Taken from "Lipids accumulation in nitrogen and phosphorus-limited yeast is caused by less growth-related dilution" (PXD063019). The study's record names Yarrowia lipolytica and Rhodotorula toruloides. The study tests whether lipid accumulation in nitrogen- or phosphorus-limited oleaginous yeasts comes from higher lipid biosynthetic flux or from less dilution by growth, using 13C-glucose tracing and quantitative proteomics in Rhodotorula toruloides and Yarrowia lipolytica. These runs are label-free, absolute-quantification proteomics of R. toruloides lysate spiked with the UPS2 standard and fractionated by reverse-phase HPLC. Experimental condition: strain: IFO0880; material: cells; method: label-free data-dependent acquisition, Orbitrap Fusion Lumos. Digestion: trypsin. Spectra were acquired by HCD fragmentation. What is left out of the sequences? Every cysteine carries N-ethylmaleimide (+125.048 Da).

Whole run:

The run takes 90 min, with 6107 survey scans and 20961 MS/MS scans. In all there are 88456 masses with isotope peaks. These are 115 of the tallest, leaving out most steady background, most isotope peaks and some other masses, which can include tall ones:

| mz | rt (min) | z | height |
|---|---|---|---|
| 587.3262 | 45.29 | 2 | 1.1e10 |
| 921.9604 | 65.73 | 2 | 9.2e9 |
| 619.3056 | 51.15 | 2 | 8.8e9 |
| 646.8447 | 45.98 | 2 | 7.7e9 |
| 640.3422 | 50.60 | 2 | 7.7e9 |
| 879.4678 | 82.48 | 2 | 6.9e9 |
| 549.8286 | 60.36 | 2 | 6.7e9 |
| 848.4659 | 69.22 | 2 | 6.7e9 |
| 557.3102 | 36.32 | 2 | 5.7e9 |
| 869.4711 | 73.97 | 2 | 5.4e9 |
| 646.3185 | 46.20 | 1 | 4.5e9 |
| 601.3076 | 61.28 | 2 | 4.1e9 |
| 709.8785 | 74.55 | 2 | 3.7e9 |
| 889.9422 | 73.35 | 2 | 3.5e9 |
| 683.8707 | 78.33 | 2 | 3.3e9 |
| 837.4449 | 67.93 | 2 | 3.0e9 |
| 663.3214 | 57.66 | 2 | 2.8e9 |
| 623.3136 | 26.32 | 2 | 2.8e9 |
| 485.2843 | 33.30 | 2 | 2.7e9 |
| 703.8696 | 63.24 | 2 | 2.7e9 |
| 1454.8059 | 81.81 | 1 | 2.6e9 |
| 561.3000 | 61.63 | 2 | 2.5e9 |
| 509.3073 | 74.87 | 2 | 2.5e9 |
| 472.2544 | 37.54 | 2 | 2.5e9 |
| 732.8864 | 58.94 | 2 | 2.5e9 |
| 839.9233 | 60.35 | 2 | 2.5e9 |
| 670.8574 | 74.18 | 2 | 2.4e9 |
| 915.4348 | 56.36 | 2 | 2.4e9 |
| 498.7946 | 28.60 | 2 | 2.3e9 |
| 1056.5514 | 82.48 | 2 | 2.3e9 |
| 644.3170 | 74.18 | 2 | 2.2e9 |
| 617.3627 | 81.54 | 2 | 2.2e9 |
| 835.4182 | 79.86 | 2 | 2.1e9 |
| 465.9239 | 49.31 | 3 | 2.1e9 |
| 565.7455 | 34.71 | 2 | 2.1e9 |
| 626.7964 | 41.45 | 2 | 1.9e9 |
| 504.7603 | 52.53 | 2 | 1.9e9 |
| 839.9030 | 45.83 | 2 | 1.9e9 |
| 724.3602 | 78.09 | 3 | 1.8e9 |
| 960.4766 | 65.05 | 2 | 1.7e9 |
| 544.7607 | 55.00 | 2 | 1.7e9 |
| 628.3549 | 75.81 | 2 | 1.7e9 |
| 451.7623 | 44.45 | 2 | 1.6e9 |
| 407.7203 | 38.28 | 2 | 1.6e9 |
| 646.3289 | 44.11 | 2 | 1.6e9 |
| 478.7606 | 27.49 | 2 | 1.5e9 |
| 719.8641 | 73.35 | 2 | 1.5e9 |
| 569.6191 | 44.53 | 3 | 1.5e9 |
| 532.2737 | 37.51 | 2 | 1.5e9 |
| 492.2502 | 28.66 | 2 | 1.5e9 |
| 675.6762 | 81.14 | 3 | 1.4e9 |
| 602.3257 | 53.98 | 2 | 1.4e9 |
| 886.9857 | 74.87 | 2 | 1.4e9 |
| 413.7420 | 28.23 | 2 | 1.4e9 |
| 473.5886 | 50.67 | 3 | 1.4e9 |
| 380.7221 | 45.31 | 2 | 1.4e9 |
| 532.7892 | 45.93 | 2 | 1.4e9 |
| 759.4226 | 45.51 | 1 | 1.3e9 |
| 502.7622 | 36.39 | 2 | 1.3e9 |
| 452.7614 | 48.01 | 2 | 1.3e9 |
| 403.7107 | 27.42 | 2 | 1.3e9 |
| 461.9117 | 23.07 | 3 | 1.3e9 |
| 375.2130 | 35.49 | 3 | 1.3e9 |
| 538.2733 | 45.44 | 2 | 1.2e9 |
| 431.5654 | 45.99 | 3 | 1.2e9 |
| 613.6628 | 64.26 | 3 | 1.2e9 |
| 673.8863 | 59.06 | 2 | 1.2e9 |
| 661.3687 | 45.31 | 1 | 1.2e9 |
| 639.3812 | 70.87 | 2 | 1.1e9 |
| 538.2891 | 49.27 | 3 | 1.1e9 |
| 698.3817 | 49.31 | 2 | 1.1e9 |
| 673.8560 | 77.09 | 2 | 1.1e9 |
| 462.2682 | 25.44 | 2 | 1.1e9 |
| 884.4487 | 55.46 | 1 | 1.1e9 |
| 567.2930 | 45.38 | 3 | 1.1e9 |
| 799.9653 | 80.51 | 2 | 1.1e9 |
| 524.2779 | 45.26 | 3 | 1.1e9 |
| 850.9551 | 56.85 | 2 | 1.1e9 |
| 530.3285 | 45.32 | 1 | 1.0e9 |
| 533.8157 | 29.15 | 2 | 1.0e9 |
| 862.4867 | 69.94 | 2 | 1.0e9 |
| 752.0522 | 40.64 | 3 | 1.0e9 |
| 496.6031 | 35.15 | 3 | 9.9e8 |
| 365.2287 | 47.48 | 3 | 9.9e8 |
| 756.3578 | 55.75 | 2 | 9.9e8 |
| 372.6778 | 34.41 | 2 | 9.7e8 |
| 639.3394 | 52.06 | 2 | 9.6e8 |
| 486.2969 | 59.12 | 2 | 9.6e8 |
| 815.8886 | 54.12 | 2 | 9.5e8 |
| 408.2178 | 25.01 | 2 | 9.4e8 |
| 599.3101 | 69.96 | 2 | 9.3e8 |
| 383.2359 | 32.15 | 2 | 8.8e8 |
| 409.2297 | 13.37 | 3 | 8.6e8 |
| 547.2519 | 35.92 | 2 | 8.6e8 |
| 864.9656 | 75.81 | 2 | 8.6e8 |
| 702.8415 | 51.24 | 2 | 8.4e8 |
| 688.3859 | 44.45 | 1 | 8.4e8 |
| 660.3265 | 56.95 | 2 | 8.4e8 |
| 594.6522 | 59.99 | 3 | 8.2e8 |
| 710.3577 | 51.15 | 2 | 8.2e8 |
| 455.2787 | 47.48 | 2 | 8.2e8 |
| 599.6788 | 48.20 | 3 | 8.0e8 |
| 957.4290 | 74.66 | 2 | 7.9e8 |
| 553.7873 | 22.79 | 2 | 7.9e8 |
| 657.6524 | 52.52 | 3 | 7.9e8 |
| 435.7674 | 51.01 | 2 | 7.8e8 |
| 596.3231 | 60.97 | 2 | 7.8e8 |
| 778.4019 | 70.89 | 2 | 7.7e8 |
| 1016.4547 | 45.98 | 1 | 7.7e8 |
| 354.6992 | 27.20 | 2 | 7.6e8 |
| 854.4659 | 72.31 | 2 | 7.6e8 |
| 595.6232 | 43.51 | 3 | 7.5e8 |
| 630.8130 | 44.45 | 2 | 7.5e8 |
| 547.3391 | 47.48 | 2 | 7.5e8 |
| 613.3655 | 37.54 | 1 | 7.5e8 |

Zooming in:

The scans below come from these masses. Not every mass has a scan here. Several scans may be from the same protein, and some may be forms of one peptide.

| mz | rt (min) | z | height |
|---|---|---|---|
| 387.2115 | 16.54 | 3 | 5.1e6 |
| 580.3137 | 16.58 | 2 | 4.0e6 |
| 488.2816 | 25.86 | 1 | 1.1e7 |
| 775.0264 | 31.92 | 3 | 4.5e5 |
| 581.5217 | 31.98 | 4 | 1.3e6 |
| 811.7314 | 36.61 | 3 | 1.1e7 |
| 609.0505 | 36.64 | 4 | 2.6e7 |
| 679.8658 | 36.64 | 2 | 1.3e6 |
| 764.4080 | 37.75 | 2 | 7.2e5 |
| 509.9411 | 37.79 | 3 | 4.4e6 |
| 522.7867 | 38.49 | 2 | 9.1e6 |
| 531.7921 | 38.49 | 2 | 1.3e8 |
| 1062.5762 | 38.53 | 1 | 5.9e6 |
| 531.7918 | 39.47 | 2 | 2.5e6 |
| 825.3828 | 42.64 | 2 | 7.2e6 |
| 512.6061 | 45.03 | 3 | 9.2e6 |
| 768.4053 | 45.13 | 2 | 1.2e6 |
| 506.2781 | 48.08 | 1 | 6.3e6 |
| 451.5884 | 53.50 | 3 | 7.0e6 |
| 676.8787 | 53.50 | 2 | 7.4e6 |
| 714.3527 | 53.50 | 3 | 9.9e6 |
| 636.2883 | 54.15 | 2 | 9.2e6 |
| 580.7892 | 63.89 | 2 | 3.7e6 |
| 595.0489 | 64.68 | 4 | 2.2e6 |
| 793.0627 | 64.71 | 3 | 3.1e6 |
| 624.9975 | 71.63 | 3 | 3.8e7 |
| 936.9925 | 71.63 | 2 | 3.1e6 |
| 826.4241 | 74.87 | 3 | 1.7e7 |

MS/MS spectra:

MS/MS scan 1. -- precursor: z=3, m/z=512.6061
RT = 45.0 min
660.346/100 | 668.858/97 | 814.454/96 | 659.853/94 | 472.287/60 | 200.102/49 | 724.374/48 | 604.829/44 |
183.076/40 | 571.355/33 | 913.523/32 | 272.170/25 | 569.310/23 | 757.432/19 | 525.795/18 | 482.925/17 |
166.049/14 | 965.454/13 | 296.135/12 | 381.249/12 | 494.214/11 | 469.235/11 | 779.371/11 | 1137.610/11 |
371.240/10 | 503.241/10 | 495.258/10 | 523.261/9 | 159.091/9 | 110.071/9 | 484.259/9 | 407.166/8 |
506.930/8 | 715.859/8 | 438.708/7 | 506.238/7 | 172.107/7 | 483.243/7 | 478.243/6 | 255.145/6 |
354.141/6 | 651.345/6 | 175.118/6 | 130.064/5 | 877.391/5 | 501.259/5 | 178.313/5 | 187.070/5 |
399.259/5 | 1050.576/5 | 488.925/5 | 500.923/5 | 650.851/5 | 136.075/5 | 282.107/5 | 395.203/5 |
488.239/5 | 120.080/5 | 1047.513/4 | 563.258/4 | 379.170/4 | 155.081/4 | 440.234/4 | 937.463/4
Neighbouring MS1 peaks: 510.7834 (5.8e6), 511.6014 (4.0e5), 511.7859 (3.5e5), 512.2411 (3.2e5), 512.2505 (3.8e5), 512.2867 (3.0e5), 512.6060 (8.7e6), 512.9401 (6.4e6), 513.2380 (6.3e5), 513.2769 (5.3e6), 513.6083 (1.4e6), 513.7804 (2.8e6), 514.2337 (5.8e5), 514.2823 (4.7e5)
Peaks accounted for: immonium H 110.071, immonium W 159.091, a2 172.107, y1 175.118, b2-NH3 183.076, b2 200.102, y2-NH3 255.145, y2 272.170, internal ASH 296.135, y3 371.240, internal ASHV 395.203, y4 472.287, y13+++ 488.925, parent-NH3+++ 506.930, y9++ 525.795, y10++ 569.310, y5 571.355, y11++ 604.829, y12-H2O++ 659.853, y12-NH3++ 660.346, y12++ 668.858, y13-NH3++ 724.374, y6 757.432, b8 779.371, y7 814.454, y8 913.523, a9 937.463, b9 965.454, y9 1050.576, y10 1137.610
Assignment: AQQASHVGWVTVPR
Estimated confidence: high
Protein: K Homology domain-containing protein (AAT19DRAFT_13109, A0A2T0ADL2)

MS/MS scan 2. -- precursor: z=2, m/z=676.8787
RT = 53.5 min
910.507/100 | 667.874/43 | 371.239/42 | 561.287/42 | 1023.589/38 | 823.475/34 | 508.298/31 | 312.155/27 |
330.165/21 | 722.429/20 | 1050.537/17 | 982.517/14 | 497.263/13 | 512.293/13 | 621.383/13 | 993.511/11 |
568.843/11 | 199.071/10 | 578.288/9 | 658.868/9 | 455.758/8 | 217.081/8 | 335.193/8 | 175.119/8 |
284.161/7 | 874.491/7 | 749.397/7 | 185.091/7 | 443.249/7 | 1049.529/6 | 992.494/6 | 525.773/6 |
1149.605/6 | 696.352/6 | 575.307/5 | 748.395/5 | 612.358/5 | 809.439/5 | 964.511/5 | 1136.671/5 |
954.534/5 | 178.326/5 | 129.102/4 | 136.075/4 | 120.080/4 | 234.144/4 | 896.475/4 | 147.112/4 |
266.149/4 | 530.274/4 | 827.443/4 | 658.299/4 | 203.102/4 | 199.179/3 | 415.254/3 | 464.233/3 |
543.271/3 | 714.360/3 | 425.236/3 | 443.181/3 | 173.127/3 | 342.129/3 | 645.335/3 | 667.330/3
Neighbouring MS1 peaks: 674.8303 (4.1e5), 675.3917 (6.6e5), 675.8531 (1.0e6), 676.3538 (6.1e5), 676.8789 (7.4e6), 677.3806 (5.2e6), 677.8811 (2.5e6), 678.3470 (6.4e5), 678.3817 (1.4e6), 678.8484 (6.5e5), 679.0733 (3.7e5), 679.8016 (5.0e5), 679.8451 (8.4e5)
Peaks accounted for: y1 175.119, internal TT-H2O 185.091, b2-H2O 199.071, internal TT 203.102, b2 217.081, b3-H2O 312.155, b3 330.165, y3 371.239, a4 415.254, b4-H2O 425.236, b4 443.249, y8++ 455.758, y4 508.298, y10++ 568.843, y11++ 612.358, y5 621.383, parent-H2O++ 667.874, b7-H2O 714.360, y6 722.429, y7 823.475, b8-H2O 827.443, y8 910.507, b9-H2O 964.511, b9 982.517, y9 1023.589, y10 1136.671
Assignment: ESLLSTTLHPVR
Estimated confidence: high
Protein: 3-hydroxyacyl-CoA dehydrogenase / 3-hydroxy-2-methylbutyryl-CoA dehydrogenase (Rt10032_c03g1720, A0A511KBF6)

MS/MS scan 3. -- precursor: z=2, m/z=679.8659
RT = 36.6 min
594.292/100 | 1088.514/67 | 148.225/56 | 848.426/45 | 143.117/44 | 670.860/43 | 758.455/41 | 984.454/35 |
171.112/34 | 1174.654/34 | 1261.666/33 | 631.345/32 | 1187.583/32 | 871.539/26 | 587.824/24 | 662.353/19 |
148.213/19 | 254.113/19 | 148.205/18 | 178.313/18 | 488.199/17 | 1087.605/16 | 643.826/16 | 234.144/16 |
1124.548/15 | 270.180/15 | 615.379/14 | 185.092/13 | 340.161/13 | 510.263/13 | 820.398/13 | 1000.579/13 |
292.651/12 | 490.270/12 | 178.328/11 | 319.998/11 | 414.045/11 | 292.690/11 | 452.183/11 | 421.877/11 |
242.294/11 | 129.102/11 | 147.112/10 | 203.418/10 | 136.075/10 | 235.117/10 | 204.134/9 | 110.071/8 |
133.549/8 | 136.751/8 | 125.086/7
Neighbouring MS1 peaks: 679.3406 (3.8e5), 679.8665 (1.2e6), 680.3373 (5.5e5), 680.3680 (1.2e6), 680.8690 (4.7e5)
Peaks accounted for: y1-H2O 129.102, y1 147.112, b2 185.092, y2 234.144, b3-H2O 254.113, b5 488.199, y11++ 587.824, y12++ 631.345, parent-H2O++ 670.860, y7 758.455, y8 871.539, y9 1000.579, y10 1087.605, y11 1174.654, y12 1261.666
Assignment: PSSSEITIRGPSK
Estimated confidence: high
Protein: K Homology domain-containing protein (AAT19DRAFT_13109, A0A2T0ADL2)

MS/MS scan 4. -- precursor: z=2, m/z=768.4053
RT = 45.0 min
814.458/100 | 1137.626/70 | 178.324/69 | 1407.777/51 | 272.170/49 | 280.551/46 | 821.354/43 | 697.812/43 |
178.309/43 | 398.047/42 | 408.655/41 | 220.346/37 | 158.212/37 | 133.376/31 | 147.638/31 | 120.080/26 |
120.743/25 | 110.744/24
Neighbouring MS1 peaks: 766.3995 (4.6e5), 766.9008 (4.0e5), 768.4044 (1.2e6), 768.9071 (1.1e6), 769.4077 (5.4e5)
The same neutral mass as scan 1, in a different charge state and at about the same time. Shared peaks include that scan's y2, y7 and y10.
Peaks accounted for: y2 272.170, y7 814.458, y10 1137.626
Assignment: AQQASHVGWVTVPR
Estimated confidence: low
Protein: K Homology domain-containing protein (AAT19DRAFT_13109, A0A2T0ADL2), if the peptide is right

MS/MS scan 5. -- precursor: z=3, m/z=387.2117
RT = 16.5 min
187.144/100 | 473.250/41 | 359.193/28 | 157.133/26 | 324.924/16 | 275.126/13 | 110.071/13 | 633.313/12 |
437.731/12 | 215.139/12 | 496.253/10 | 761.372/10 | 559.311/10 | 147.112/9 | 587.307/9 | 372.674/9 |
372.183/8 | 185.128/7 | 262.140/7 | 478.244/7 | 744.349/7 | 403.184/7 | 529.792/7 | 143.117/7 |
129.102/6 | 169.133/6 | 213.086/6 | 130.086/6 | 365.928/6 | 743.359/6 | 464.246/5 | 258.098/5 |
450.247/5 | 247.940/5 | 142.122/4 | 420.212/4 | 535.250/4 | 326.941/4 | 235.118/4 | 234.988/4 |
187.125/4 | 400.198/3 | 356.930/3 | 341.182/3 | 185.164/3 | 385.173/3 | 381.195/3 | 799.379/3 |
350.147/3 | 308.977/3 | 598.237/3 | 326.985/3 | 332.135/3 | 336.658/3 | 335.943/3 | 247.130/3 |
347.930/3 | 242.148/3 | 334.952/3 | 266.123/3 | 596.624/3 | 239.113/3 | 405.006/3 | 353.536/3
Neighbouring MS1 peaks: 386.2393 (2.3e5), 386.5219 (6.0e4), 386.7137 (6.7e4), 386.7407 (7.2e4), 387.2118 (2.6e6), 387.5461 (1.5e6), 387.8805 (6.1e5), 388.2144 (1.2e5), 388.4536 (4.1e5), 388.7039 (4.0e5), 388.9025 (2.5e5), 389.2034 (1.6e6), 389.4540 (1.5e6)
Peaks accounted for: immonium H 110.071, y1-H2O 129.102, y1-NH3 130.086, y1 147.112, internal LA-CO 157.133, internal LA 185.128, a2 187.144, internal PD 213.086, b2 215.139, internal HP 235.118, internal LQ 242.148, internal HH-CO 247.130, y2 262.140, internal QH 266.123, internal HH 275.126, y3-H2O 341.182, internal HPD 350.147, y3 359.193, y6-H2O++ 372.183, y6-NH3++ 372.674, internal QHH 403.184, y7++ 437.731, internal ALQH 450.247, y8-H2O++ 464.246, y8++ 473.250, y4-H2O 478.244, y4 496.253, y9++ 529.792, y5 633.313, y6-H2O 743.359, y6-NH3 744.349, y6 761.372
Assignment: TLALQHHPDK
Estimated confidence: high
Protein: RHTO0S12e04390g1_1 (RHTO0S_12e04390g, A0A061BHH5)

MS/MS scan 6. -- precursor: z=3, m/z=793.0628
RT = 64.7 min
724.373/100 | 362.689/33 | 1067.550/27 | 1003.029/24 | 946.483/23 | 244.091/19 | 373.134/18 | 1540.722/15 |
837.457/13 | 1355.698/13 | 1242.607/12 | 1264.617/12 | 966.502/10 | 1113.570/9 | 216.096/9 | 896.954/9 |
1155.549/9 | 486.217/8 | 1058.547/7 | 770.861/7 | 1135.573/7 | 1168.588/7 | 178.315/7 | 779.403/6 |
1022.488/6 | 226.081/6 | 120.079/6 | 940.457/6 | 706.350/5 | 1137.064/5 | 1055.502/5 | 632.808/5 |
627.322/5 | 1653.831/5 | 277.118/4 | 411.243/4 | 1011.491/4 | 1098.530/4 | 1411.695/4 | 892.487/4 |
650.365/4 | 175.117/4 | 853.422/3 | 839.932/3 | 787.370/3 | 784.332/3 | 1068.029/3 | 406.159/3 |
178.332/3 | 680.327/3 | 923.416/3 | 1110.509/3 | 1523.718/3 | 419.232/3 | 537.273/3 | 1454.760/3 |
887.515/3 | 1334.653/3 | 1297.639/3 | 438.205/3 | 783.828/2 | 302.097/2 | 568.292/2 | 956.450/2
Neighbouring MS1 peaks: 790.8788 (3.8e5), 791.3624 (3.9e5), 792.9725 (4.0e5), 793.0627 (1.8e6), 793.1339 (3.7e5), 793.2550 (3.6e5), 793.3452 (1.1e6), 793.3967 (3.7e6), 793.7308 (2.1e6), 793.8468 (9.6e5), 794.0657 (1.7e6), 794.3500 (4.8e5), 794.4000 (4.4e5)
Peaks accounted for: immonium F 120.079, y1 175.117, a2 216.096, b2-H2O 226.081, b2 244.091, internal EF 277.118, y6++ 362.689, b3 373.134, internal EFE 406.159, y3 411.243, y7++ 419.232, b4 486.217, b10++ 568.292, y5 627.322, b11++ 632.808, b12++ 706.350, y6 724.373, b13++ 770.861, y7 837.457, y14++ 839.932, y15++ 896.954, b8 923.416, y16++ 946.483, y8 966.502, y17++ 1003.029, b9 1022.488, y18-H2O++ 1058.547, y18++ 1067.550, y9 1113.570, b10 1135.573, y10 1242.607, b11 1264.617, y11 1355.698, b12 1411.695, y12 1454.760, b13-NH3 1523.718, b13 1540.722, b14 1653.831
Assignment: NEEIVNSHVIEFEIPSEHVR
Estimated confidence: high
Protein: K Homology domain-containing protein (AAT19DRAFT_13109, A0A2T0ADL2)

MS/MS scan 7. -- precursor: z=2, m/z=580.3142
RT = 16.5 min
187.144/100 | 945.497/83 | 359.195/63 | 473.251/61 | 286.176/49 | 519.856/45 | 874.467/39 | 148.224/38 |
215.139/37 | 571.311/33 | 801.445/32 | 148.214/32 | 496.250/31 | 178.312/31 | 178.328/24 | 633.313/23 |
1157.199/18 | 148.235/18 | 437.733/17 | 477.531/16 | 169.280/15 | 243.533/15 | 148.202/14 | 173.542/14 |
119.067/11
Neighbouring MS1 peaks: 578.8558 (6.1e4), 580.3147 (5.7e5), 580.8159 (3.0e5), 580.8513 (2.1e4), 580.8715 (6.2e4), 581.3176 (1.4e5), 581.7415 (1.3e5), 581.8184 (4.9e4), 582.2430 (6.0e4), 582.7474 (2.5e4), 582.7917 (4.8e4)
The same neutral mass as scan 5, at another charge and at about the same time. Shared peaks include that scan's b2, y3, y4, y5, y7++ and y8++.
Peaks accounted for: a2 187.144, b2 215.139, b3 286.176, y3 359.195, y7++ 437.733, y8++ 473.251, y4 496.250, parent-H2O++ 571.311, y5 633.313, b7 801.445, y7 874.467, y8 945.497
Assignment: TLALQHHPDK
Estimated confidence: high
Protein: RHTO0S12e04390g1_1 (RHTO0S_12e04390g, A0A061BHH5)

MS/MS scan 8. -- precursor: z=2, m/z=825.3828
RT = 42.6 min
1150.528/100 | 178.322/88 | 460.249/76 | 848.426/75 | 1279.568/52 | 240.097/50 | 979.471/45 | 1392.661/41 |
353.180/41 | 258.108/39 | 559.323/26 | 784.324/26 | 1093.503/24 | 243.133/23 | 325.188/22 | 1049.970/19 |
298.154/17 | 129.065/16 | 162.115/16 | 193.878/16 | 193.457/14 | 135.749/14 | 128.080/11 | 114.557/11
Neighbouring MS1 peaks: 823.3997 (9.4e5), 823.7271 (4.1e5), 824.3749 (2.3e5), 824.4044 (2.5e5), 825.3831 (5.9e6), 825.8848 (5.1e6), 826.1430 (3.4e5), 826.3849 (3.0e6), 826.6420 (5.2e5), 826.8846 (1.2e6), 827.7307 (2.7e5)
Peaks accounted for: b2-H2O 240.097, internal LE 243.133, b2 258.108, b3-H2O 353.180, y4 460.249, y5 559.323, b7-H2O 784.324, y8 848.426, y9 979.471, y10 1093.503, y11 1150.528, y12 1279.568, y13 1392.661
Assignment: EQLEGNMGTMVGQQK
Estimated confidence: high
Protein: FGENESH: predicted gene_2.43 protein (FGENESH: predicted gene_2.43, A0A0K3C828)

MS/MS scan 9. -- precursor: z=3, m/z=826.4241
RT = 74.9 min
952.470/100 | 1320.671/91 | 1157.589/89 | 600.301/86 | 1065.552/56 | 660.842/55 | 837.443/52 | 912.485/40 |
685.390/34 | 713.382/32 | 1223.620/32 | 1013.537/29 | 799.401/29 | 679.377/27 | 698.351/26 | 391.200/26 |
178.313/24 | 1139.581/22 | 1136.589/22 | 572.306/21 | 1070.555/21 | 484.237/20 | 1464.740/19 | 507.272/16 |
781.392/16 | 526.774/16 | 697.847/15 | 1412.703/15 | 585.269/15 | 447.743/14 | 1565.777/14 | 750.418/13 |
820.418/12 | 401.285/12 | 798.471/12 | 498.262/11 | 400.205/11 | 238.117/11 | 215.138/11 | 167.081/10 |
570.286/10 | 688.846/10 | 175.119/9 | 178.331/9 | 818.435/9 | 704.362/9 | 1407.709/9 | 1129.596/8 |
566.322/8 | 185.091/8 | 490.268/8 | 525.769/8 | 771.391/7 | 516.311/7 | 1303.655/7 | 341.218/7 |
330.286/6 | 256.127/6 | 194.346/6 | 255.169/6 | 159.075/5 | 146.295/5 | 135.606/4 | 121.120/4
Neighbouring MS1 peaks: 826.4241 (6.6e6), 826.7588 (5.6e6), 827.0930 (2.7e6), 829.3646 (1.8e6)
Peaks accounted for: internal TG 159.075, internal SP-H2O 167.081, y1 175.119, internal SP 185.091, internal LT 215.138, internal PSA-H2O 238.117, internal PSA 256.127, b7-H2O++ 391.200, b7++ 400.205, y3 401.285, b8-H2O++ 447.743, internal PSAID 484.237, b9-H2O++ 498.262, b9++ 507.272, y4 516.311, b10-H2O++ 526.774, b11-H2O++ 570.286, b5 585.269, y12++ 660.842, y5 679.377, b14-H2O++ 697.847, b6 698.351, y13++ 704.362, y6 750.418, b7-H2O 781.392, b7 799.401, parent-H2O+++ 820.418, y7 837.443, b8 912.485, y8 952.470, b9 1013.537, y9 1065.552, b10 1070.555, a11 1129.596, y10 1136.589, b11-H2O 1139.581, b11 1157.589, y11 1223.620, y12-NH3 1303.655, y12 1320.671, y13 1407.709, b14 1412.703, y14 1464.740, y15 1565.777
Assignment: RDANQLTLTGSPSAIDSAYDIIR
Estimated confidence: high
Protein: K Homology domain-containing protein (AAT19DRAFT_13109, A0A2T0ADL2)

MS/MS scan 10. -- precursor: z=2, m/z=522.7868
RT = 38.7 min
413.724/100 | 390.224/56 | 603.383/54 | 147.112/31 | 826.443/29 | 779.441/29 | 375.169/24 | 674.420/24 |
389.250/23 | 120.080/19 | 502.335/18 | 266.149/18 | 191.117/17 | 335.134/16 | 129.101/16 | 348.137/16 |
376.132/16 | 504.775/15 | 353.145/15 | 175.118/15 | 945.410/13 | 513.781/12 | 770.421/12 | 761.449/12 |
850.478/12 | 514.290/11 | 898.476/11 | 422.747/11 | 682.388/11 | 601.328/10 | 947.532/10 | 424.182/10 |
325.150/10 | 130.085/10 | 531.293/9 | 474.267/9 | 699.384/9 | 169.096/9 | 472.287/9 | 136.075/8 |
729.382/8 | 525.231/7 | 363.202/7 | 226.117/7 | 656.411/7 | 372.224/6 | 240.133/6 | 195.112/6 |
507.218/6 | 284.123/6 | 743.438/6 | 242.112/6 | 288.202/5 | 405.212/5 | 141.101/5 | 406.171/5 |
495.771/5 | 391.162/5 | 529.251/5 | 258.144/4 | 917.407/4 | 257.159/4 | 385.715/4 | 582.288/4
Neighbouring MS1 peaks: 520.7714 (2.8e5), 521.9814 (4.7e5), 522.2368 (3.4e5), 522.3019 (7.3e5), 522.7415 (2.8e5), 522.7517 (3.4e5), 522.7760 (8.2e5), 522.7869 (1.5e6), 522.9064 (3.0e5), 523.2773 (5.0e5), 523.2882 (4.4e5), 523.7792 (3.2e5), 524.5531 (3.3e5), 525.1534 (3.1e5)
Peaks accounted for: y1 175.118, internal AT(-18.01)S 242.112, b3 284.123, y2 288.202, b4-H2O 353.145, y3-NH3 372.224, y3 389.250, y8++ 422.747, b5-H2O 424.182, y4 502.335, parent-H2O++ 513.781, b6-H2O 525.231, y5 603.383, y6-H2O 656.411, y6 674.420, y7-H2O 743.438, y7 761.449
Assignment: EAT(-18.01)SATITLR
Estimated confidence: medium
Other possibilities: EATS(-18.01)ATITLR [very low]; E(-18.01)ATSATITLR [very low]
Protein: K Homology domain-containing protein (AAT19DRAFT_13109, A0A2T0ADL2)

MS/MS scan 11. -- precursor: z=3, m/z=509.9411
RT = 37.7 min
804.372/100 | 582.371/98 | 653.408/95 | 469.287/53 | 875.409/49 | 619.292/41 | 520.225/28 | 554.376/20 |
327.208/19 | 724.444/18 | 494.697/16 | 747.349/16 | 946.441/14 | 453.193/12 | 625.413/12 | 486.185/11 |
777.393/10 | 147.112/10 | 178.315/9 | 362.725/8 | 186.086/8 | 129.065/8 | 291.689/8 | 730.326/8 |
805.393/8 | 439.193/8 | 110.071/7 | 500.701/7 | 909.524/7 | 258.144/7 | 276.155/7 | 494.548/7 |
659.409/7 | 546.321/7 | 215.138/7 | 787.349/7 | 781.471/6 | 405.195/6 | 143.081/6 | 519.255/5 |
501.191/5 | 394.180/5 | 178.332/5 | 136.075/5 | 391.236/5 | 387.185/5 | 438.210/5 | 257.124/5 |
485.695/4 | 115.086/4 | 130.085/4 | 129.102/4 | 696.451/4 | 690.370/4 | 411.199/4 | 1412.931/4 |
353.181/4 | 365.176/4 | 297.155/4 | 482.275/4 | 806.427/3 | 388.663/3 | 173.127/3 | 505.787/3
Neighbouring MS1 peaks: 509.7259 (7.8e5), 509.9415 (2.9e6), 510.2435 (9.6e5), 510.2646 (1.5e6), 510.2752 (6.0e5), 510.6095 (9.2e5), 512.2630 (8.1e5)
Peaks accounted for: internal AA-CO 115.086, internal AG 129.065, y1-H2O 129.102, y1-NH3 130.085, internal AA 143.081, y1 147.112, internal GQ 186.086, internal AGQ 257.124, y2-H2O 258.144, y2 276.155, b6++ 291.689, b7++ 327.208, b8++ 362.725, y6-H2O++ 365.176, y3-H2O 387.185, b9++ 391.236, y7-NH3++ 394.180, y3 405.195, y8++ 438.210, b5 469.287, y4 520.225, a6 554.376, b6 582.371, y5 619.292, a7 625.413, b7 653.408, a8 696.451, b8 724.444, y6-NH3 730.326, y6 747.349, b9 781.471, y7-NH3 787.349, y7 804.372, y8 875.409, b10 909.524, y9 946.441
Assignment: RAALGLAAGQVDEEK
Estimated confidence: high
Protein: FGENESH: predicted gene_2.43 protein (FGENESH: predicted gene_2.43, A0A0K3C828)

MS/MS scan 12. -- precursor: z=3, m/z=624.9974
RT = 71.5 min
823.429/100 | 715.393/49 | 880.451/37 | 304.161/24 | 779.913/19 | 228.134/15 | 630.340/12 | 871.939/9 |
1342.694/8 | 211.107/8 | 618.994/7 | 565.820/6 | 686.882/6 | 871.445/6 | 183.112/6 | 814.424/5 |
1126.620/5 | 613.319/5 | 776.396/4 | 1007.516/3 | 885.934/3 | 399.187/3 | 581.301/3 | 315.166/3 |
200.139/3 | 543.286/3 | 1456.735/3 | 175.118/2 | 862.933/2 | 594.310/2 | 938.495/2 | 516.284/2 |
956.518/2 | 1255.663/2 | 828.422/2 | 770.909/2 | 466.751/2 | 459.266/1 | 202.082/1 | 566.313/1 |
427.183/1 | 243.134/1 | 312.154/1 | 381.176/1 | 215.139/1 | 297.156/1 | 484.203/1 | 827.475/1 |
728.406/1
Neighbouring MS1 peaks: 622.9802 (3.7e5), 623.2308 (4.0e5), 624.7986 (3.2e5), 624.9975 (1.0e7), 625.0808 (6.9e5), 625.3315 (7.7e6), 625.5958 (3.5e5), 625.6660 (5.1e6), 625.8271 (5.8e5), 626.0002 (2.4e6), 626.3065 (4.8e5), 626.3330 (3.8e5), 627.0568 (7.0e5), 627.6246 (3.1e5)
Peaks accounted for: y1 175.118, a2 200.139, internal NS 202.082, b2-NH3 211.107, internal LE-CO 215.139, b2 228.134, internal LE 243.134, b3-H2O 297.156, y2 304.161, b3 315.166, b4-NH3 427.183, y7++ 466.751, b5-NH3 484.203, y8++ 516.284, y9++ 565.820, parent-H2O+++ 618.994, y10++ 630.340, y11++ 686.882, y12++ 715.393, y13-H2O++ 770.909, y6 776.396, y13++ 779.913, y14-H2O++ 814.424, y14++ 823.429, y15-H2O++ 871.445, y15-NH3++ 871.939, y15++ 880.451
Assignment: LNSEGLEVVRPFLDER
Estimated confidence: high
Protein: BY PROTMAP: gi|647394435|emb|CDR35664.1| RHTO0S01e04368g1_1 [Rhodosporidium toruloides] (FGENESH: predicted gene_10.164, A0A0K3CQJ6)

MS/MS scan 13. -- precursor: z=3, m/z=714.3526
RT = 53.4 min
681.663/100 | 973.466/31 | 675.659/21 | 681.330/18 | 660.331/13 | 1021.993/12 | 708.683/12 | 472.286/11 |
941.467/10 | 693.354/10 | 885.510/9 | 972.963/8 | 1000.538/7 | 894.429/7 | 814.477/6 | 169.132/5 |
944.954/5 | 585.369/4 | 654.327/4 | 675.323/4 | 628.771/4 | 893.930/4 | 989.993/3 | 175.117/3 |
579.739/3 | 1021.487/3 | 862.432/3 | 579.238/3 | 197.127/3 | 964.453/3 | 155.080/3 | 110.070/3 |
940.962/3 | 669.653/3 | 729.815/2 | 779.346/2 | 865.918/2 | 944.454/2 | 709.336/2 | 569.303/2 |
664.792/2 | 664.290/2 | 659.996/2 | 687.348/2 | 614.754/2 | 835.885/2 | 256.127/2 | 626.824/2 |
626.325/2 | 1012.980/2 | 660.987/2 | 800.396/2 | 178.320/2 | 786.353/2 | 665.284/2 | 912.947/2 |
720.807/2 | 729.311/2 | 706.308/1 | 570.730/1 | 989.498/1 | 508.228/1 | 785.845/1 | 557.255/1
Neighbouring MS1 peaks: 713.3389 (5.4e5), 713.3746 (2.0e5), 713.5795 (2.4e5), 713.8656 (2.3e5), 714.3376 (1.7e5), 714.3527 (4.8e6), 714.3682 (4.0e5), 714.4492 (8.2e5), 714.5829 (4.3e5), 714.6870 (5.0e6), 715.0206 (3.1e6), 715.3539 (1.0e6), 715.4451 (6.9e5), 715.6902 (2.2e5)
Peaks accounted for: immonium H 110.070, a2 169.132, y1 175.117, b2 197.127, internal PGT 256.127, y4 472.286, y10++ 569.303, y5 585.369, y11++ 626.325, y11++ iso1 626.824, b12++ 628.771, b13++ 664.290, b13++ iso1 664.792, y19+++ 681.330, b14-NH3++ 706.308, parent-NH3+++ 708.683, y7 814.477, y8 885.510, y16++ 893.930, y16++ iso1 894.429, y18-CH4SO++ 940.962, y17++ 944.454, y18-NH3++ 964.453, y18++ 972.963, y9 1000.538, y19-NH3++ 1012.980, y19++ 1021.487
Assignment: VPGTGMM(+15.99)VTNHDATQLPSLR
Estimated confidence: low
Other possibilities: VPGTGM(+15.99)MVTNHDATQLPSLR [low]
Protein: BY PROTMAP: gi|647394435|emb|CDR35664.1| RHTO0S01e04368g1_1 [Rhodosporidium toruloides] (FGENESH: predicted gene_10.164, A0A0K3CQJ6)

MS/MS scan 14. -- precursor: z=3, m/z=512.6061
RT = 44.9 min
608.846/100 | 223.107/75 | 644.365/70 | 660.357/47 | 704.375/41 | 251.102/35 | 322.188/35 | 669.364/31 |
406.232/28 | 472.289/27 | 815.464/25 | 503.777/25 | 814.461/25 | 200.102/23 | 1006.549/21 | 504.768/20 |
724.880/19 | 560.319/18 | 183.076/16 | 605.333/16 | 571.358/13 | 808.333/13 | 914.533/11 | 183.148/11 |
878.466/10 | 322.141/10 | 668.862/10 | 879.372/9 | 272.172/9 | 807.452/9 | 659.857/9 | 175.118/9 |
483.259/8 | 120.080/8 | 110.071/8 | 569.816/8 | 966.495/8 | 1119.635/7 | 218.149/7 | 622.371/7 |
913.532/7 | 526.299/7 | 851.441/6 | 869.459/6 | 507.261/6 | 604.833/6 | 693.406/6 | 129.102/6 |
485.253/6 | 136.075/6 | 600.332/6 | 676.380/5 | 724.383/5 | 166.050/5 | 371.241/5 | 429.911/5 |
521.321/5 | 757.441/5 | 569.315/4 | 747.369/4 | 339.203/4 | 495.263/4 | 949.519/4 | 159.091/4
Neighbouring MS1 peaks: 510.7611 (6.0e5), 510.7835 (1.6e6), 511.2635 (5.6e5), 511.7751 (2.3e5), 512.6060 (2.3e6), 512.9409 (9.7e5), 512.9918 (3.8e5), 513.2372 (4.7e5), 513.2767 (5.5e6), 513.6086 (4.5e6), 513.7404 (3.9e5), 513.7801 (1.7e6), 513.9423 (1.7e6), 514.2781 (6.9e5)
The same precursor as scan 1 and at about the same time. Shared peaks include scan 1's y4, y5, y6, y7, y8, y10++, y11++ and y12++.
Peaks accounted for: immonium H 110.071, immonium W 159.091, y1 175.118, b2-NH3 183.076, b2 200.102, y2 272.172, y3 371.241, y4 472.289, y10++ 569.315, y5 571.358, y11++ 604.833, y12-H2O++ 659.857, y12-NH3++ 660.357, y12++ 668.862, y13-NH3++ 724.383, y6 757.441, y7 814.461, y7 iso1 815.464, y8 913.532
Assignment: AQQASHVGWVTVPR
Estimated confidence: high
Protein: K Homology domain-containing protein (AAT19DRAFT_13109, A0A2T0ADL2)

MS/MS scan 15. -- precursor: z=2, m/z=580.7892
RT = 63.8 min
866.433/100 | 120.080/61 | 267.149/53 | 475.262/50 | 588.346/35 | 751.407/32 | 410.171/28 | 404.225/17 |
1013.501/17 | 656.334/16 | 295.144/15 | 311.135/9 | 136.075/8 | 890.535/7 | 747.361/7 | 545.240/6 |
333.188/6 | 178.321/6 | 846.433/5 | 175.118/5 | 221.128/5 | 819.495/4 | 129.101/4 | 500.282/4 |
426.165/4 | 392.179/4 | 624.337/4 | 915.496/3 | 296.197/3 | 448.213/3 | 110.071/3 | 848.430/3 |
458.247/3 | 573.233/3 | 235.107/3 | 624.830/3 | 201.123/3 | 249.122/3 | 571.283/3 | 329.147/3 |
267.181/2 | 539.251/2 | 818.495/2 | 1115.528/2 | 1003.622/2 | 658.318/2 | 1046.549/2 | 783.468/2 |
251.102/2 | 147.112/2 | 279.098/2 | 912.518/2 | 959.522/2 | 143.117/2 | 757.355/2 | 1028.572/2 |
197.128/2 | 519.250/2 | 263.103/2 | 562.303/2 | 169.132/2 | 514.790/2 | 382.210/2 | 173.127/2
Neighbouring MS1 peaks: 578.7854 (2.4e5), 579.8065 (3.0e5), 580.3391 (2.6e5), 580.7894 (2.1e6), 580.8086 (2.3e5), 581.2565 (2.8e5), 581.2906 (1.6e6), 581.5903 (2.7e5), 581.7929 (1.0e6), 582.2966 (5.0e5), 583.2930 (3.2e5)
Peaks accounted for: immonium F 120.080, immonium Y 136.075, y1 175.118, internal FD-CO 235.107, internal DY-CO 251.102, internal FD 263.103, a2 267.149, internal DY 279.098, b2 295.144, y3 333.188, internal DYL 392.179, y4 404.225, b3 410.171, internal FDY 426.165, y5 475.262, internal FDYL 539.251, a4 545.240, b4 573.233, y6 588.346, y7 751.407, b6 757.355, y8-H2O 848.430, y8 866.433, y9 1013.501
Assignment: FFDYLAASAR
Estimated confidence: high
Protein: FGENESH: predicted gene_2.151 protein (FGENESH: predicted gene_2.151, A0A0K3CD60)

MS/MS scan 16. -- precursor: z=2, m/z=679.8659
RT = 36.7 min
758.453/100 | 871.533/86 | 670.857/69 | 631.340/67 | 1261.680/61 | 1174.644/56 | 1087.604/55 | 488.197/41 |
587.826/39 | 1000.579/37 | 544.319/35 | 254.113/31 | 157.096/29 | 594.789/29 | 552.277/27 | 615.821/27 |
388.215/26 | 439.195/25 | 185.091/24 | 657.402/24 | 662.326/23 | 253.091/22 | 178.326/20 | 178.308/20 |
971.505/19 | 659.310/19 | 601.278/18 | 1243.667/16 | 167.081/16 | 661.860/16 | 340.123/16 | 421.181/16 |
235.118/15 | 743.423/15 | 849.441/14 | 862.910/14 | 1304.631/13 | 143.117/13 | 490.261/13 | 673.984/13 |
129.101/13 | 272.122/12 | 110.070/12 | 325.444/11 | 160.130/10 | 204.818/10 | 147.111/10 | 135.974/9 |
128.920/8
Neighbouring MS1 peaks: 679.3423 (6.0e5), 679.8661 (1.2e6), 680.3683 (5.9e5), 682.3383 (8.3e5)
Same precursor as scan 3 and at about the same time. Shared peaks include scan 3's y7, y8, y9, y10, y11, y11++, y12 and y12++.
Peaks accounted for: y1-H2O 129.101, y1 147.111, a2 157.096, b2-H2O 167.081, b2 185.091, b3-H2O 254.113, b3 272.122, y4 388.215, b5 488.197, y5 544.319, y11++ 587.826, b6 601.278, y12++ 631.340, y6 657.402, parent-H2O++ 670.857, y7 758.453, y8 871.533, b9 971.505, y9 1000.579, y10 1087.604, y11 1174.644, y12-H2O 1243.667, y12 1261.680
Assignment: PSSSEITIRGPSK
Estimated confidence: high
Protein: K Homology domain-containing protein (AAT19DRAFT_13109, A0A2T0ADL2)

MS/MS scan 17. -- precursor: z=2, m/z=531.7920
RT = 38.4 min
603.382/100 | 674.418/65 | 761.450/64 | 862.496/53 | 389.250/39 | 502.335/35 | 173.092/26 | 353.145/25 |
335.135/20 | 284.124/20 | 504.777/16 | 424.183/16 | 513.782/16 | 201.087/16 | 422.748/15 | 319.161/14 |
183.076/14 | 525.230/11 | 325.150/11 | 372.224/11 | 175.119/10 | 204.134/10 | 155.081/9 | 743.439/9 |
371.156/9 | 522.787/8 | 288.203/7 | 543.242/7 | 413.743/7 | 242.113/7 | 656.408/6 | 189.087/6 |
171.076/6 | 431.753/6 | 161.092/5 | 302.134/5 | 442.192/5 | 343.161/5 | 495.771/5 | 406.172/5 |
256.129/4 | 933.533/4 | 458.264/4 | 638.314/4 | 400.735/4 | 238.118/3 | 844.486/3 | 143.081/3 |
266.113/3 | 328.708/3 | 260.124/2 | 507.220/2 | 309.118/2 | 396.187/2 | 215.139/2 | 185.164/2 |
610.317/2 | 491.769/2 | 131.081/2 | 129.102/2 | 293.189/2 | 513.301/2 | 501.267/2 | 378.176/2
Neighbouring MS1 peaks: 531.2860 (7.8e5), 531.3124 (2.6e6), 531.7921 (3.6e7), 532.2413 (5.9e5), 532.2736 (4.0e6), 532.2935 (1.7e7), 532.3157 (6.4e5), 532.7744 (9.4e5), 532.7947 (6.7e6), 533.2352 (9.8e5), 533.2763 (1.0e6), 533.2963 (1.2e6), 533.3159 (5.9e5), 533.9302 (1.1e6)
Peaks accounted for: internal TS-CO 161.092, internal TS-H2O 171.076, a2 173.092, y1 175.119, b2-H2O 183.076, internal TS 189.087, b2 201.087, internal TI 215.139, internal ATS-H2O 242.113, internal ATS 260.124, b3-H2O 284.124, y2 288.203, y5-H2O++ 293.189, b3 302.134, y6-H2O++ 328.708, b4-H2O 371.156, y3-NH3 372.224, y3 389.250, y8-H2O++ 422.748, y8++ 431.753, b5-H2O 442.192, y9-H2O++ 458.264, y4 502.335, parent-H2O++ 522.787, b6-H2O 543.242, y5 603.382, y6-H2O 656.408, y6 674.418, y7-H2O 743.439, y7 761.450, y8-H2O 844.486, y8 862.496, y9 933.533
Assignment: EATSATITLR
Estimated confidence: high
Protein: K Homology domain-containing protein (AAT19DRAFT_13109, A0A2T0ADL2)

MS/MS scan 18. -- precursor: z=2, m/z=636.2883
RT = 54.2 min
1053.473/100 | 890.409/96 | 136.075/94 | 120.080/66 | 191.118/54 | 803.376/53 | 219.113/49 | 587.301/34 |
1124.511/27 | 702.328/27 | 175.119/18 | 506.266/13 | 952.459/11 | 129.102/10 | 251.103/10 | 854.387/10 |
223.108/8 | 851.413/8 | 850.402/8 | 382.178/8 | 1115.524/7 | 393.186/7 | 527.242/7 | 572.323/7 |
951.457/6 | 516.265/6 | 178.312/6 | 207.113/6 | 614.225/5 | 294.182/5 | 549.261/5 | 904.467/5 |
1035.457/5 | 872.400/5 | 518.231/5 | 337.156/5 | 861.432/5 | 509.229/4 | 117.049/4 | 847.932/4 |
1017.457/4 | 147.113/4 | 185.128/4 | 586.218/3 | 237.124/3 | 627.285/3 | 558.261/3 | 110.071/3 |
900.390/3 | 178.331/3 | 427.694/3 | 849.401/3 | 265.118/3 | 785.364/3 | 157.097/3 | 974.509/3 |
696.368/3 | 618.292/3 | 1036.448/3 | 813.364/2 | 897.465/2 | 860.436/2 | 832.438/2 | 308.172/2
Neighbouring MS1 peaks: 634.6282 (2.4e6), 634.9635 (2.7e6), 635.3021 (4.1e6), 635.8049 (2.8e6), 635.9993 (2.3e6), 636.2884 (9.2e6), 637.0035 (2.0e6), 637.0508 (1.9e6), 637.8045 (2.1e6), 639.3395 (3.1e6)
Peaks accounted for: immonium F 120.080, immonium Y 136.075, y1 175.119, a2 191.118, b2 219.113, internal YS-CO 223.108, internal YS 251.103, b3 382.178, y6-H2O++ 393.186, y3 516.265, y8-H2O++ 518.231, y8++ 527.242, y4 587.301, parent-H2O++ 627.285, y5 702.328, y6-H2O 785.364, y6 803.376, y7-H2O 872.400, y7 890.409, y8-H2O 1035.457, y8-NH3 1036.448, y8 1053.473, y9 1124.511
Assignment: FAYSTDACIR
Estimated confidence: high
Protein: FGENESH: predicted gene_2.151 protein (FGENESH: predicted gene_2.151, A0A0K3CD60)

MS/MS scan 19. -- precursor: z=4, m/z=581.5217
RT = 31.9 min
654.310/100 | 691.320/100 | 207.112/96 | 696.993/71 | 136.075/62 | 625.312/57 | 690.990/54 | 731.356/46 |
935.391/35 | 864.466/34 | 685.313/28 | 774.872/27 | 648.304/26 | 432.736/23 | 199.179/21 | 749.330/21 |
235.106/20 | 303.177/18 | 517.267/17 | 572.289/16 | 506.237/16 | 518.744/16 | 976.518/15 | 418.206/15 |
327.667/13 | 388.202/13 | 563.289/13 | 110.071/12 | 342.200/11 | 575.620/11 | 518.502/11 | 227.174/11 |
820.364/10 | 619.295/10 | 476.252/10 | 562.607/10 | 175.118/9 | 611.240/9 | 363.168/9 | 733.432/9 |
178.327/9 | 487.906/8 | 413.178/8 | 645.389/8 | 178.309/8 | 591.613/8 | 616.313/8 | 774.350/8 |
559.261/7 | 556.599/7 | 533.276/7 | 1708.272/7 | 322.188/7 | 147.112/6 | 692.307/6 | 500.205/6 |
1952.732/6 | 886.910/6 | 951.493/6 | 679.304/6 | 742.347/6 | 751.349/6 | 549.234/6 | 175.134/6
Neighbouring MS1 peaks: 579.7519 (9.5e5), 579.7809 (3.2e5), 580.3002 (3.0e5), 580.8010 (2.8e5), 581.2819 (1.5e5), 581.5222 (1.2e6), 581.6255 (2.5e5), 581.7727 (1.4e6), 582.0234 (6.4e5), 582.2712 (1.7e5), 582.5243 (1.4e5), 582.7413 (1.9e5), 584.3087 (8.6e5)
Peaks accounted for: immonium H 110.071, immonium Y 136.075, y1 175.118, a2 207.112, b2 235.106, y3 303.177, y6++ 327.667, b3 363.168, y11+++ 388.202, internal STSH 413.178, y4 418.206, y8++ 432.736, y9++ 476.252, y14+++ 487.906, y5 517.267, y10++ 533.276, y16+++ 562.607, y17+++ 591.613, y12-H2O++ 616.313, y12++ 625.312, y19+++ 654.310, y20+++ 696.993, y14++ 731.356, y21+++ 751.349, y15++ 774.872, y8 864.466, y17++ 886.910, y9 951.493
Assignment: AYQSTSHSPDSPNSPIHVDGAR
Estimated confidence: high
Protein: FGENESH: predicted gene_2.151 protein (FGENESH: predicted gene_2.151, A0A0K3CD60)

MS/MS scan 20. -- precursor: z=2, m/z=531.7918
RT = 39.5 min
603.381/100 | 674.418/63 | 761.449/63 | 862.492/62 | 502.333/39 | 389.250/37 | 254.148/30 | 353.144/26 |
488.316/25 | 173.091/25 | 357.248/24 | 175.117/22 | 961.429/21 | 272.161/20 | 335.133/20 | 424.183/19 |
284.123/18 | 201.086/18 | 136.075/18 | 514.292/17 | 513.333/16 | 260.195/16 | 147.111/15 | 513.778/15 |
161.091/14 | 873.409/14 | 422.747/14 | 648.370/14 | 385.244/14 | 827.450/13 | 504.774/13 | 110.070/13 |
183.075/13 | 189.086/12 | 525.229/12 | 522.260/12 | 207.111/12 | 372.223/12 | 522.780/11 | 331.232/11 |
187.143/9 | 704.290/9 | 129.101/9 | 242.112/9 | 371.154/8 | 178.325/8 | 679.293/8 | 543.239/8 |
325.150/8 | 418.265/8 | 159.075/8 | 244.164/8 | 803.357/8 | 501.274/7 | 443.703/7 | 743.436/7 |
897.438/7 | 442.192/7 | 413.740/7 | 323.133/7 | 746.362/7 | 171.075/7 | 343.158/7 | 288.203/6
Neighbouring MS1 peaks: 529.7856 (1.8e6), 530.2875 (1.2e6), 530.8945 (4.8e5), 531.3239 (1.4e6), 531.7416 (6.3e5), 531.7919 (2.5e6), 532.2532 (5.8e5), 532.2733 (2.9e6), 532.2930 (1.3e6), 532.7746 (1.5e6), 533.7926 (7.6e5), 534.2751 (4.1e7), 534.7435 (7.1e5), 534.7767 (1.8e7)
The same precursor as scan 17. Recurring here: that scan's y1, y2, y3, y4, y5, y6, y7 and y8.
Peaks accounted for: internal SA 159.075, internal TS-CO 161.091, internal TS-H2O 171.075, a2 173.091, y1 175.117, b2-H2O 183.075, internal TS 189.086, b2 201.086, b3-H2O 284.123, y2 288.203, b4-H2O 371.154, y3-NH3 372.223, y3 389.250, y8-H2O++ 422.747, b5-H2O 442.192, y4 502.333, b6-H2O 543.239, y5 603.381, y6 674.418, y7-H2O 743.436, y7 761.449, y8 862.492
Assignment: EATSATITLR
Estimated confidence: high
Protein: K Homology domain-containing protein (AAT19DRAFT_13109, A0A2T0ADL2)

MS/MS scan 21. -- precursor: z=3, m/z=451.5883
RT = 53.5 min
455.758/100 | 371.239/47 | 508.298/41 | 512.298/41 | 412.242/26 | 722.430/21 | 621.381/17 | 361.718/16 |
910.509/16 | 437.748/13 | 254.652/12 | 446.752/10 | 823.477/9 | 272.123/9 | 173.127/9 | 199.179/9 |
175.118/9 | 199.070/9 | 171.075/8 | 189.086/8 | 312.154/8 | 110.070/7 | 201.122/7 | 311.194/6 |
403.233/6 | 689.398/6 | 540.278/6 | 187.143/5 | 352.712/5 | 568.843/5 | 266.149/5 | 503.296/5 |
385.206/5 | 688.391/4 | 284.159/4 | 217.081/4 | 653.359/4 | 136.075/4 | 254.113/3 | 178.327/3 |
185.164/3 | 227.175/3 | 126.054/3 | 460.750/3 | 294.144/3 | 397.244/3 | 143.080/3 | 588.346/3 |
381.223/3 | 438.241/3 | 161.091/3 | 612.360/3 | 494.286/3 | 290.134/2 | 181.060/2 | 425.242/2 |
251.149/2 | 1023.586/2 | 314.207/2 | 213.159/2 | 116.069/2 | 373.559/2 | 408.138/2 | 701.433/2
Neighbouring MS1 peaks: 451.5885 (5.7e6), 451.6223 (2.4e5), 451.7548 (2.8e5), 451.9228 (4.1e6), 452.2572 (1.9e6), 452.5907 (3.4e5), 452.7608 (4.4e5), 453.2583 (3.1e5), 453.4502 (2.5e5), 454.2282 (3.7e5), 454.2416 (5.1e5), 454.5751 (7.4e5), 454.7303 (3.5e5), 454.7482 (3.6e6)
Same neutral mass as scan 2, at another charge and at about the same time. Shared peaks include scan 2's y5, y6, y7, y8, y8++, y9, y10++ and y11++.
Peaks accounted for: immonium H 110.070, internal SL-CO 173.127, y1 175.118, a2 189.086, b2-H2O 199.070, internal LL-CO 199.179, internal SL 201.122, b2 217.081, internal LL 227.175, internal LH 251.149, y4++ 254.652, internal STT-H2O 272.123, internal STT 290.134, y5++ 311.194, b3-H2O 312.154, internal SLL 314.207, y6-H2O++ 352.712, y6++ 361.718, y3 371.239, y7-H2O++ 403.233, y7++ 412.242, b4-H2O 425.242, y8-H2O++ 446.752, y8++ 455.758, y9-H2O++ 503.296, y4 508.298, y9++ 512.298, y10++ 568.843, y11++ 612.360, y5 621.381, y6 722.430, y7 823.477, y8 910.509, y9 1023.586
Assignment: ESLLSTTLHPVR
Estimated confidence: high
Protein: 3-hydroxyacyl-CoA dehydrogenase / 3-hydroxy-2-methylbutyryl-CoA dehydrogenase (Rt10032_c03g1720, A0A511KBF6)

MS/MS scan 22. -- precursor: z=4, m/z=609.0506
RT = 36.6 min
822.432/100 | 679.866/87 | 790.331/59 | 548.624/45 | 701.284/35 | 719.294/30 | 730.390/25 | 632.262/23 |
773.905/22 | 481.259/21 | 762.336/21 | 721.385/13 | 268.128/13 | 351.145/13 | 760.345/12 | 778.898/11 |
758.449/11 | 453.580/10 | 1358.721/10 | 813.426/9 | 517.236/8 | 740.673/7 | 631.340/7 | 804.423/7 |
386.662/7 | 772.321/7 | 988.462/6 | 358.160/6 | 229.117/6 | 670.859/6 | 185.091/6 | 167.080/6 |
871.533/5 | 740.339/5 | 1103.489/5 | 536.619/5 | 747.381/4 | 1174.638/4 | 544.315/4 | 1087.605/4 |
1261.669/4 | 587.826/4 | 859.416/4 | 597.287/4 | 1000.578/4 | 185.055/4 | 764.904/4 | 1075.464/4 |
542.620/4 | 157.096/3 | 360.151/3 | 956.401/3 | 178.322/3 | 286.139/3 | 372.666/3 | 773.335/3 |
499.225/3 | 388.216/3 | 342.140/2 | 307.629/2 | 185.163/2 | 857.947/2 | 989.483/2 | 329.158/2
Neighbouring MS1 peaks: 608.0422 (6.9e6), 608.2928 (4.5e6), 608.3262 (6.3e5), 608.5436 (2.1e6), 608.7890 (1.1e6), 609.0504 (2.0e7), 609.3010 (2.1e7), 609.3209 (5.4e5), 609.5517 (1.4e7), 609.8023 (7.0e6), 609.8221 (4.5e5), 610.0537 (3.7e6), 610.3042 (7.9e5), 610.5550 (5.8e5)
Compared with scan 3, the neutral mass is about 1074.46 Da heavier. The two peak together, so the shorter may have broken off the longer in the ion source. Shared peaks include that scan's y7, y8, y9, y10, y11, y11++, y12 and y12++.
Peaks accounted for: y3-H2O++ 157.096, internal PS-H2O 167.080, internal PS 185.091, internal PST-H2O 268.128, internal PST 286.139, b6-H2O++ 307.629, b3 329.158, b7-H2O++ 351.145, b7++ 360.151, b8-H2O++ 386.662, y4 388.216, y13+++ 453.580, b5-H2O 499.225, b5 517.236, y5 544.315, y16+++ 548.624, y11++ 587.826, y12++ 631.340, b6 632.262, y13-H2O++ 670.859, y13++ 679.866, b7-H2O 701.284, b7 719.294, y14-H2O++ 721.385, y14++ 730.390, y7 758.449, a8 762.336, y15-H2O++ 764.904, b8-H2O 772.321, y15++ 773.905, b8 790.331, y16-H2O++ 813.426, y16++ 822.432, y17++ 857.947, y8 871.533, b10-H2O 956.401, y9 1000.578, b11 1075.464, y10 1087.605, y11 1174.638, y12 1261.669, y13 1358.721
Assignment: RGDSTDSAPSTPSSSEITIRGPSK
Estimated confidence: high
Protein: K Homology domain-containing protein (AAT19DRAFT_13109, A0A2T0ADL2)

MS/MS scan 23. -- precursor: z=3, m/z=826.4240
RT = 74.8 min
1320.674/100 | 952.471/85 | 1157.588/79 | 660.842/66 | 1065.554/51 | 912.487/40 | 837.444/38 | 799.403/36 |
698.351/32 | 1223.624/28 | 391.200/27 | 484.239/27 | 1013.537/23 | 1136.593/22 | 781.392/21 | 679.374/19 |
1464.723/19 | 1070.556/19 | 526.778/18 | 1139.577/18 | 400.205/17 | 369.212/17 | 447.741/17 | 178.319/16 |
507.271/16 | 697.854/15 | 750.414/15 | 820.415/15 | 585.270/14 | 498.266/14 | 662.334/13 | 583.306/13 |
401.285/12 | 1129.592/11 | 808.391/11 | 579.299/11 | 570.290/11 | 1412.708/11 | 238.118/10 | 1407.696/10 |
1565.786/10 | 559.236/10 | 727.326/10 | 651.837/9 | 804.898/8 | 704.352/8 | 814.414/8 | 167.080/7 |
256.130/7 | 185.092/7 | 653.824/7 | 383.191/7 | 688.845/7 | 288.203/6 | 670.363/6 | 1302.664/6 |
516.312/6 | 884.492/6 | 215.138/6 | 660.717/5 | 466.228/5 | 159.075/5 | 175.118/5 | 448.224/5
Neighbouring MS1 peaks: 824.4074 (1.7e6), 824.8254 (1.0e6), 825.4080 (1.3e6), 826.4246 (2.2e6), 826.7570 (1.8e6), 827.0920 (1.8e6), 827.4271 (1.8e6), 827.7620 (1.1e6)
Same precursor as scan 9 and at about the same time. Recurring here: scan 9's y10, y11, y12, y12++, y13, y13++, y14 and y15.
Peaks accounted for: internal TG 159.075, internal SP-H2O 167.080, y1 175.118, internal SP 185.092, internal LT 215.138, internal PSA-H2O 238.118, internal PSA 256.130, y2 288.203, internal PSAI 369.212, b7-H2O++ 391.200, b7++ 400.205, y3 401.285, b8-H2O++ 447.741, internal PSAID 484.239, b9-H2O++ 498.266, b9++ 507.271, y4 516.312, b10-H2O++ 526.778, b11-H2O++ 570.290, b11++ 579.299, b5 585.270, y12-H2O++ 651.837, y12++ 660.842, b13-H2O++ 662.334, a6 670.363, y5 679.374, b14-H2O++ 697.854, b6 698.351, y13++ 704.352, y6 750.414, b7-H2O 781.392, b7 799.403, parent-H2O+++ 820.415, y7 837.444, a8 884.492, b8 912.487, y8 952.471, b9 1013.537, y9 1065.554, b10 1070.556, a11 1129.592, y10 1136.593, b11-H2O 1139.577, b11 1157.588, y11 1223.624, y12-H2O 1302.664, y12 1320.674, y13 1407.696, b14 1412.708, y14 1464.723, y15 1565.786
Assignment: RDANQLTLTGSPSAIDSAYDIIR
Estimated confidence: high
Protein: K Homology domain-containing protein (AAT19DRAFT_13109, A0A2T0ADL2)

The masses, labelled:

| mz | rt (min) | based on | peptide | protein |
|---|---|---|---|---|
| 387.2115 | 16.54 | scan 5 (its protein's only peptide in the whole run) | TLALQHHPDK | RHTO0S12e04390g1_1 (A0A061BHH5) (rests on one peptide) |
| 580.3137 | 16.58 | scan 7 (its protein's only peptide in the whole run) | TLALQHHPDK | RHTO0S12e04390g1_1 (A0A061BHH5) (rests on one peptide) |
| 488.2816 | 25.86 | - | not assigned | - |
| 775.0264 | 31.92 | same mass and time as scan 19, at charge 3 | AYQSTSHSPDSPNSPIHVDGAR | FGENESH: predicted gene_2.151 protein (A0A0K3CD60) |
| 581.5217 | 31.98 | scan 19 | AYQSTSHSPDSPNSPIHVDGAR | FGENESH: predicted gene_2.151 protein (A0A0K3CD60) |
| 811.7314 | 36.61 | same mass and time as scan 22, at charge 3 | RGDSTDSAPSTPSSSEITIRGPSK | K Homology domain-containing protein (A0A2T0ADL2) |
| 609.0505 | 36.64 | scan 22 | RGDSTDSAPSTPSSSEITIRGPSK | K Homology domain-containing protein (A0A2T0ADL2) |
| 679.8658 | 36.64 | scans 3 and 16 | PSSSEITIRGPSK | K Homology domain-containing protein (A0A2T0ADL2) |
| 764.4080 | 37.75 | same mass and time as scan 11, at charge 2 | RAALGLAAGQVDEEK | FGENESH: predicted gene_2.43 protein (A0A0K3C828) |
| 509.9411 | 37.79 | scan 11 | RAALGLAAGQVDEEK | FGENESH: predicted gene_2.43 protein (A0A0K3C828) |
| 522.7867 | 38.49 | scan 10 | EAT(-18.01)SATITLR (site uncertain) | K Homology domain-containing protein (A0A2T0ADL2) |
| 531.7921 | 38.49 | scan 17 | EATSATITLR | K Homology domain-containing protein (A0A2T0ADL2) |
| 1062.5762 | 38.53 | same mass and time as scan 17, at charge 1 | EATSATITLR | K Homology domain-containing protein (A0A2T0ADL2) |
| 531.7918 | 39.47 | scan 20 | EATSATITLR | K Homology domain-containing protein (A0A2T0ADL2) |
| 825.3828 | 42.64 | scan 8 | EQLEGNMGTMVGQQK | FGENESH: predicted gene_2.43 protein (A0A0K3C828) |
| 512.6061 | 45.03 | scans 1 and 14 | AQQASHVGWVTVPR | K Homology domain-containing protein (A0A2T0ADL2) |
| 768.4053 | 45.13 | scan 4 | AQQASHVGWVTVPR (uncertain) | K Homology domain-containing protein (A0A2T0ADL2), if the peptide is right |
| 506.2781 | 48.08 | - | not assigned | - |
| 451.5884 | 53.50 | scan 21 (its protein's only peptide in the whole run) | ESLLSTTLHPVR | 3-hydroxyacyl-CoA dehydrogenase / 3-hydroxy-2-methylbutyryl-CoA dehydrogenase (A0A511KBF6) (rests on one peptide) |
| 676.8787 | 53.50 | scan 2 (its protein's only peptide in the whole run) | ESLLSTTLHPVR | 3-hydroxyacyl-CoA dehydrogenase / 3-hydroxy-2-methylbutyryl-CoA dehydrogenase (A0A511KBF6) (rests on one peptide) |
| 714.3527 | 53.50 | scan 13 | VPGTGMM(+15.99)VTNHDATQLPSLR (site uncertain) | BY PROTMAP: gi|647394435|emb|CDR35664.1| RHTO0S01e04368g1_1 [Rhodosporidium toruloides] (A0A0K3CQJ6) |
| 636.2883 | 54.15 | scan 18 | FAYSTDACIR | FGENESH: predicted gene_2.151 protein (A0A0K3CD60) |
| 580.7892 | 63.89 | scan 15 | FFDYLAASAR | FGENESH: predicted gene_2.151 protein (A0A0K3CD60) |
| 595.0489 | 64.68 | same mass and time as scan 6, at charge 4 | NEEIVNSHVIEFEIPSEHVR | K Homology domain-containing protein (A0A2T0ADL2) |
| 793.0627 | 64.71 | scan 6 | NEEIVNSHVIEFEIPSEHVR | K Homology domain-containing protein (A0A2T0ADL2) |
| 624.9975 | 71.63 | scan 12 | LNSEGLEVVRPFLDER | BY PROTMAP: gi|647394435|emb|CDR35664.1| RHTO0S01e04368g1_1 [Rhodosporidium toruloides] (A0A0K3CQJ6) |
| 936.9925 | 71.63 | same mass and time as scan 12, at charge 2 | LNSEGLEVVRPFLDER | BY PROTMAP: gi|647394435|emb|CDR35664.1| RHTO0S01e04368g1_1 [Rhodosporidium toruloides] (A0A0K3CQJ6) |
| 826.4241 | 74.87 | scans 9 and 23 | RDANQLTLTGSPSAIDSAYDIIR | K Homology domain-containing protein (A0A2T0ADL2) |

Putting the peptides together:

- Scans 1, 3, 6, 9, 10, 14, 16, 17, 20, 22 and 23: 6 peptides of K Homology domain-containing protein (AAT19DRAFT_13109, A0A2T0ADL2). These scans cover residues 731-750, 857-880, 943-952, 1280-1293 and 1323-1345 of its 1363 residues. Scan 4 may belong here too.
- Scans 8 and 11: 2 peptides of FGENESH: predicted gene_2.43 protein (FGENESH: predicted gene_2.43, A0A0K3C828). These scans cover residues 151-165 and 309-323 of its 370 residues.
- Scans 12 and 13: 2 peptides of BY PROTMAP: gi|647394435|emb|CDR35664.1| RHTO0S01e04368g1_1 [Rhodosporidium toruloides] (FGENESH: predicted gene_10.164, A0A0K3CQJ6). These scans cover residues 227-246 and 669-684 of its 839 residues.
- Scans 15, 18 and 19: 3 peptides of FGENESH: predicted gene_2.151 protein (FGENESH: predicted gene_2.151, A0A0K3CD60). These scans cover residues 46-67, 499-508 and 647-656 of its 927 residues.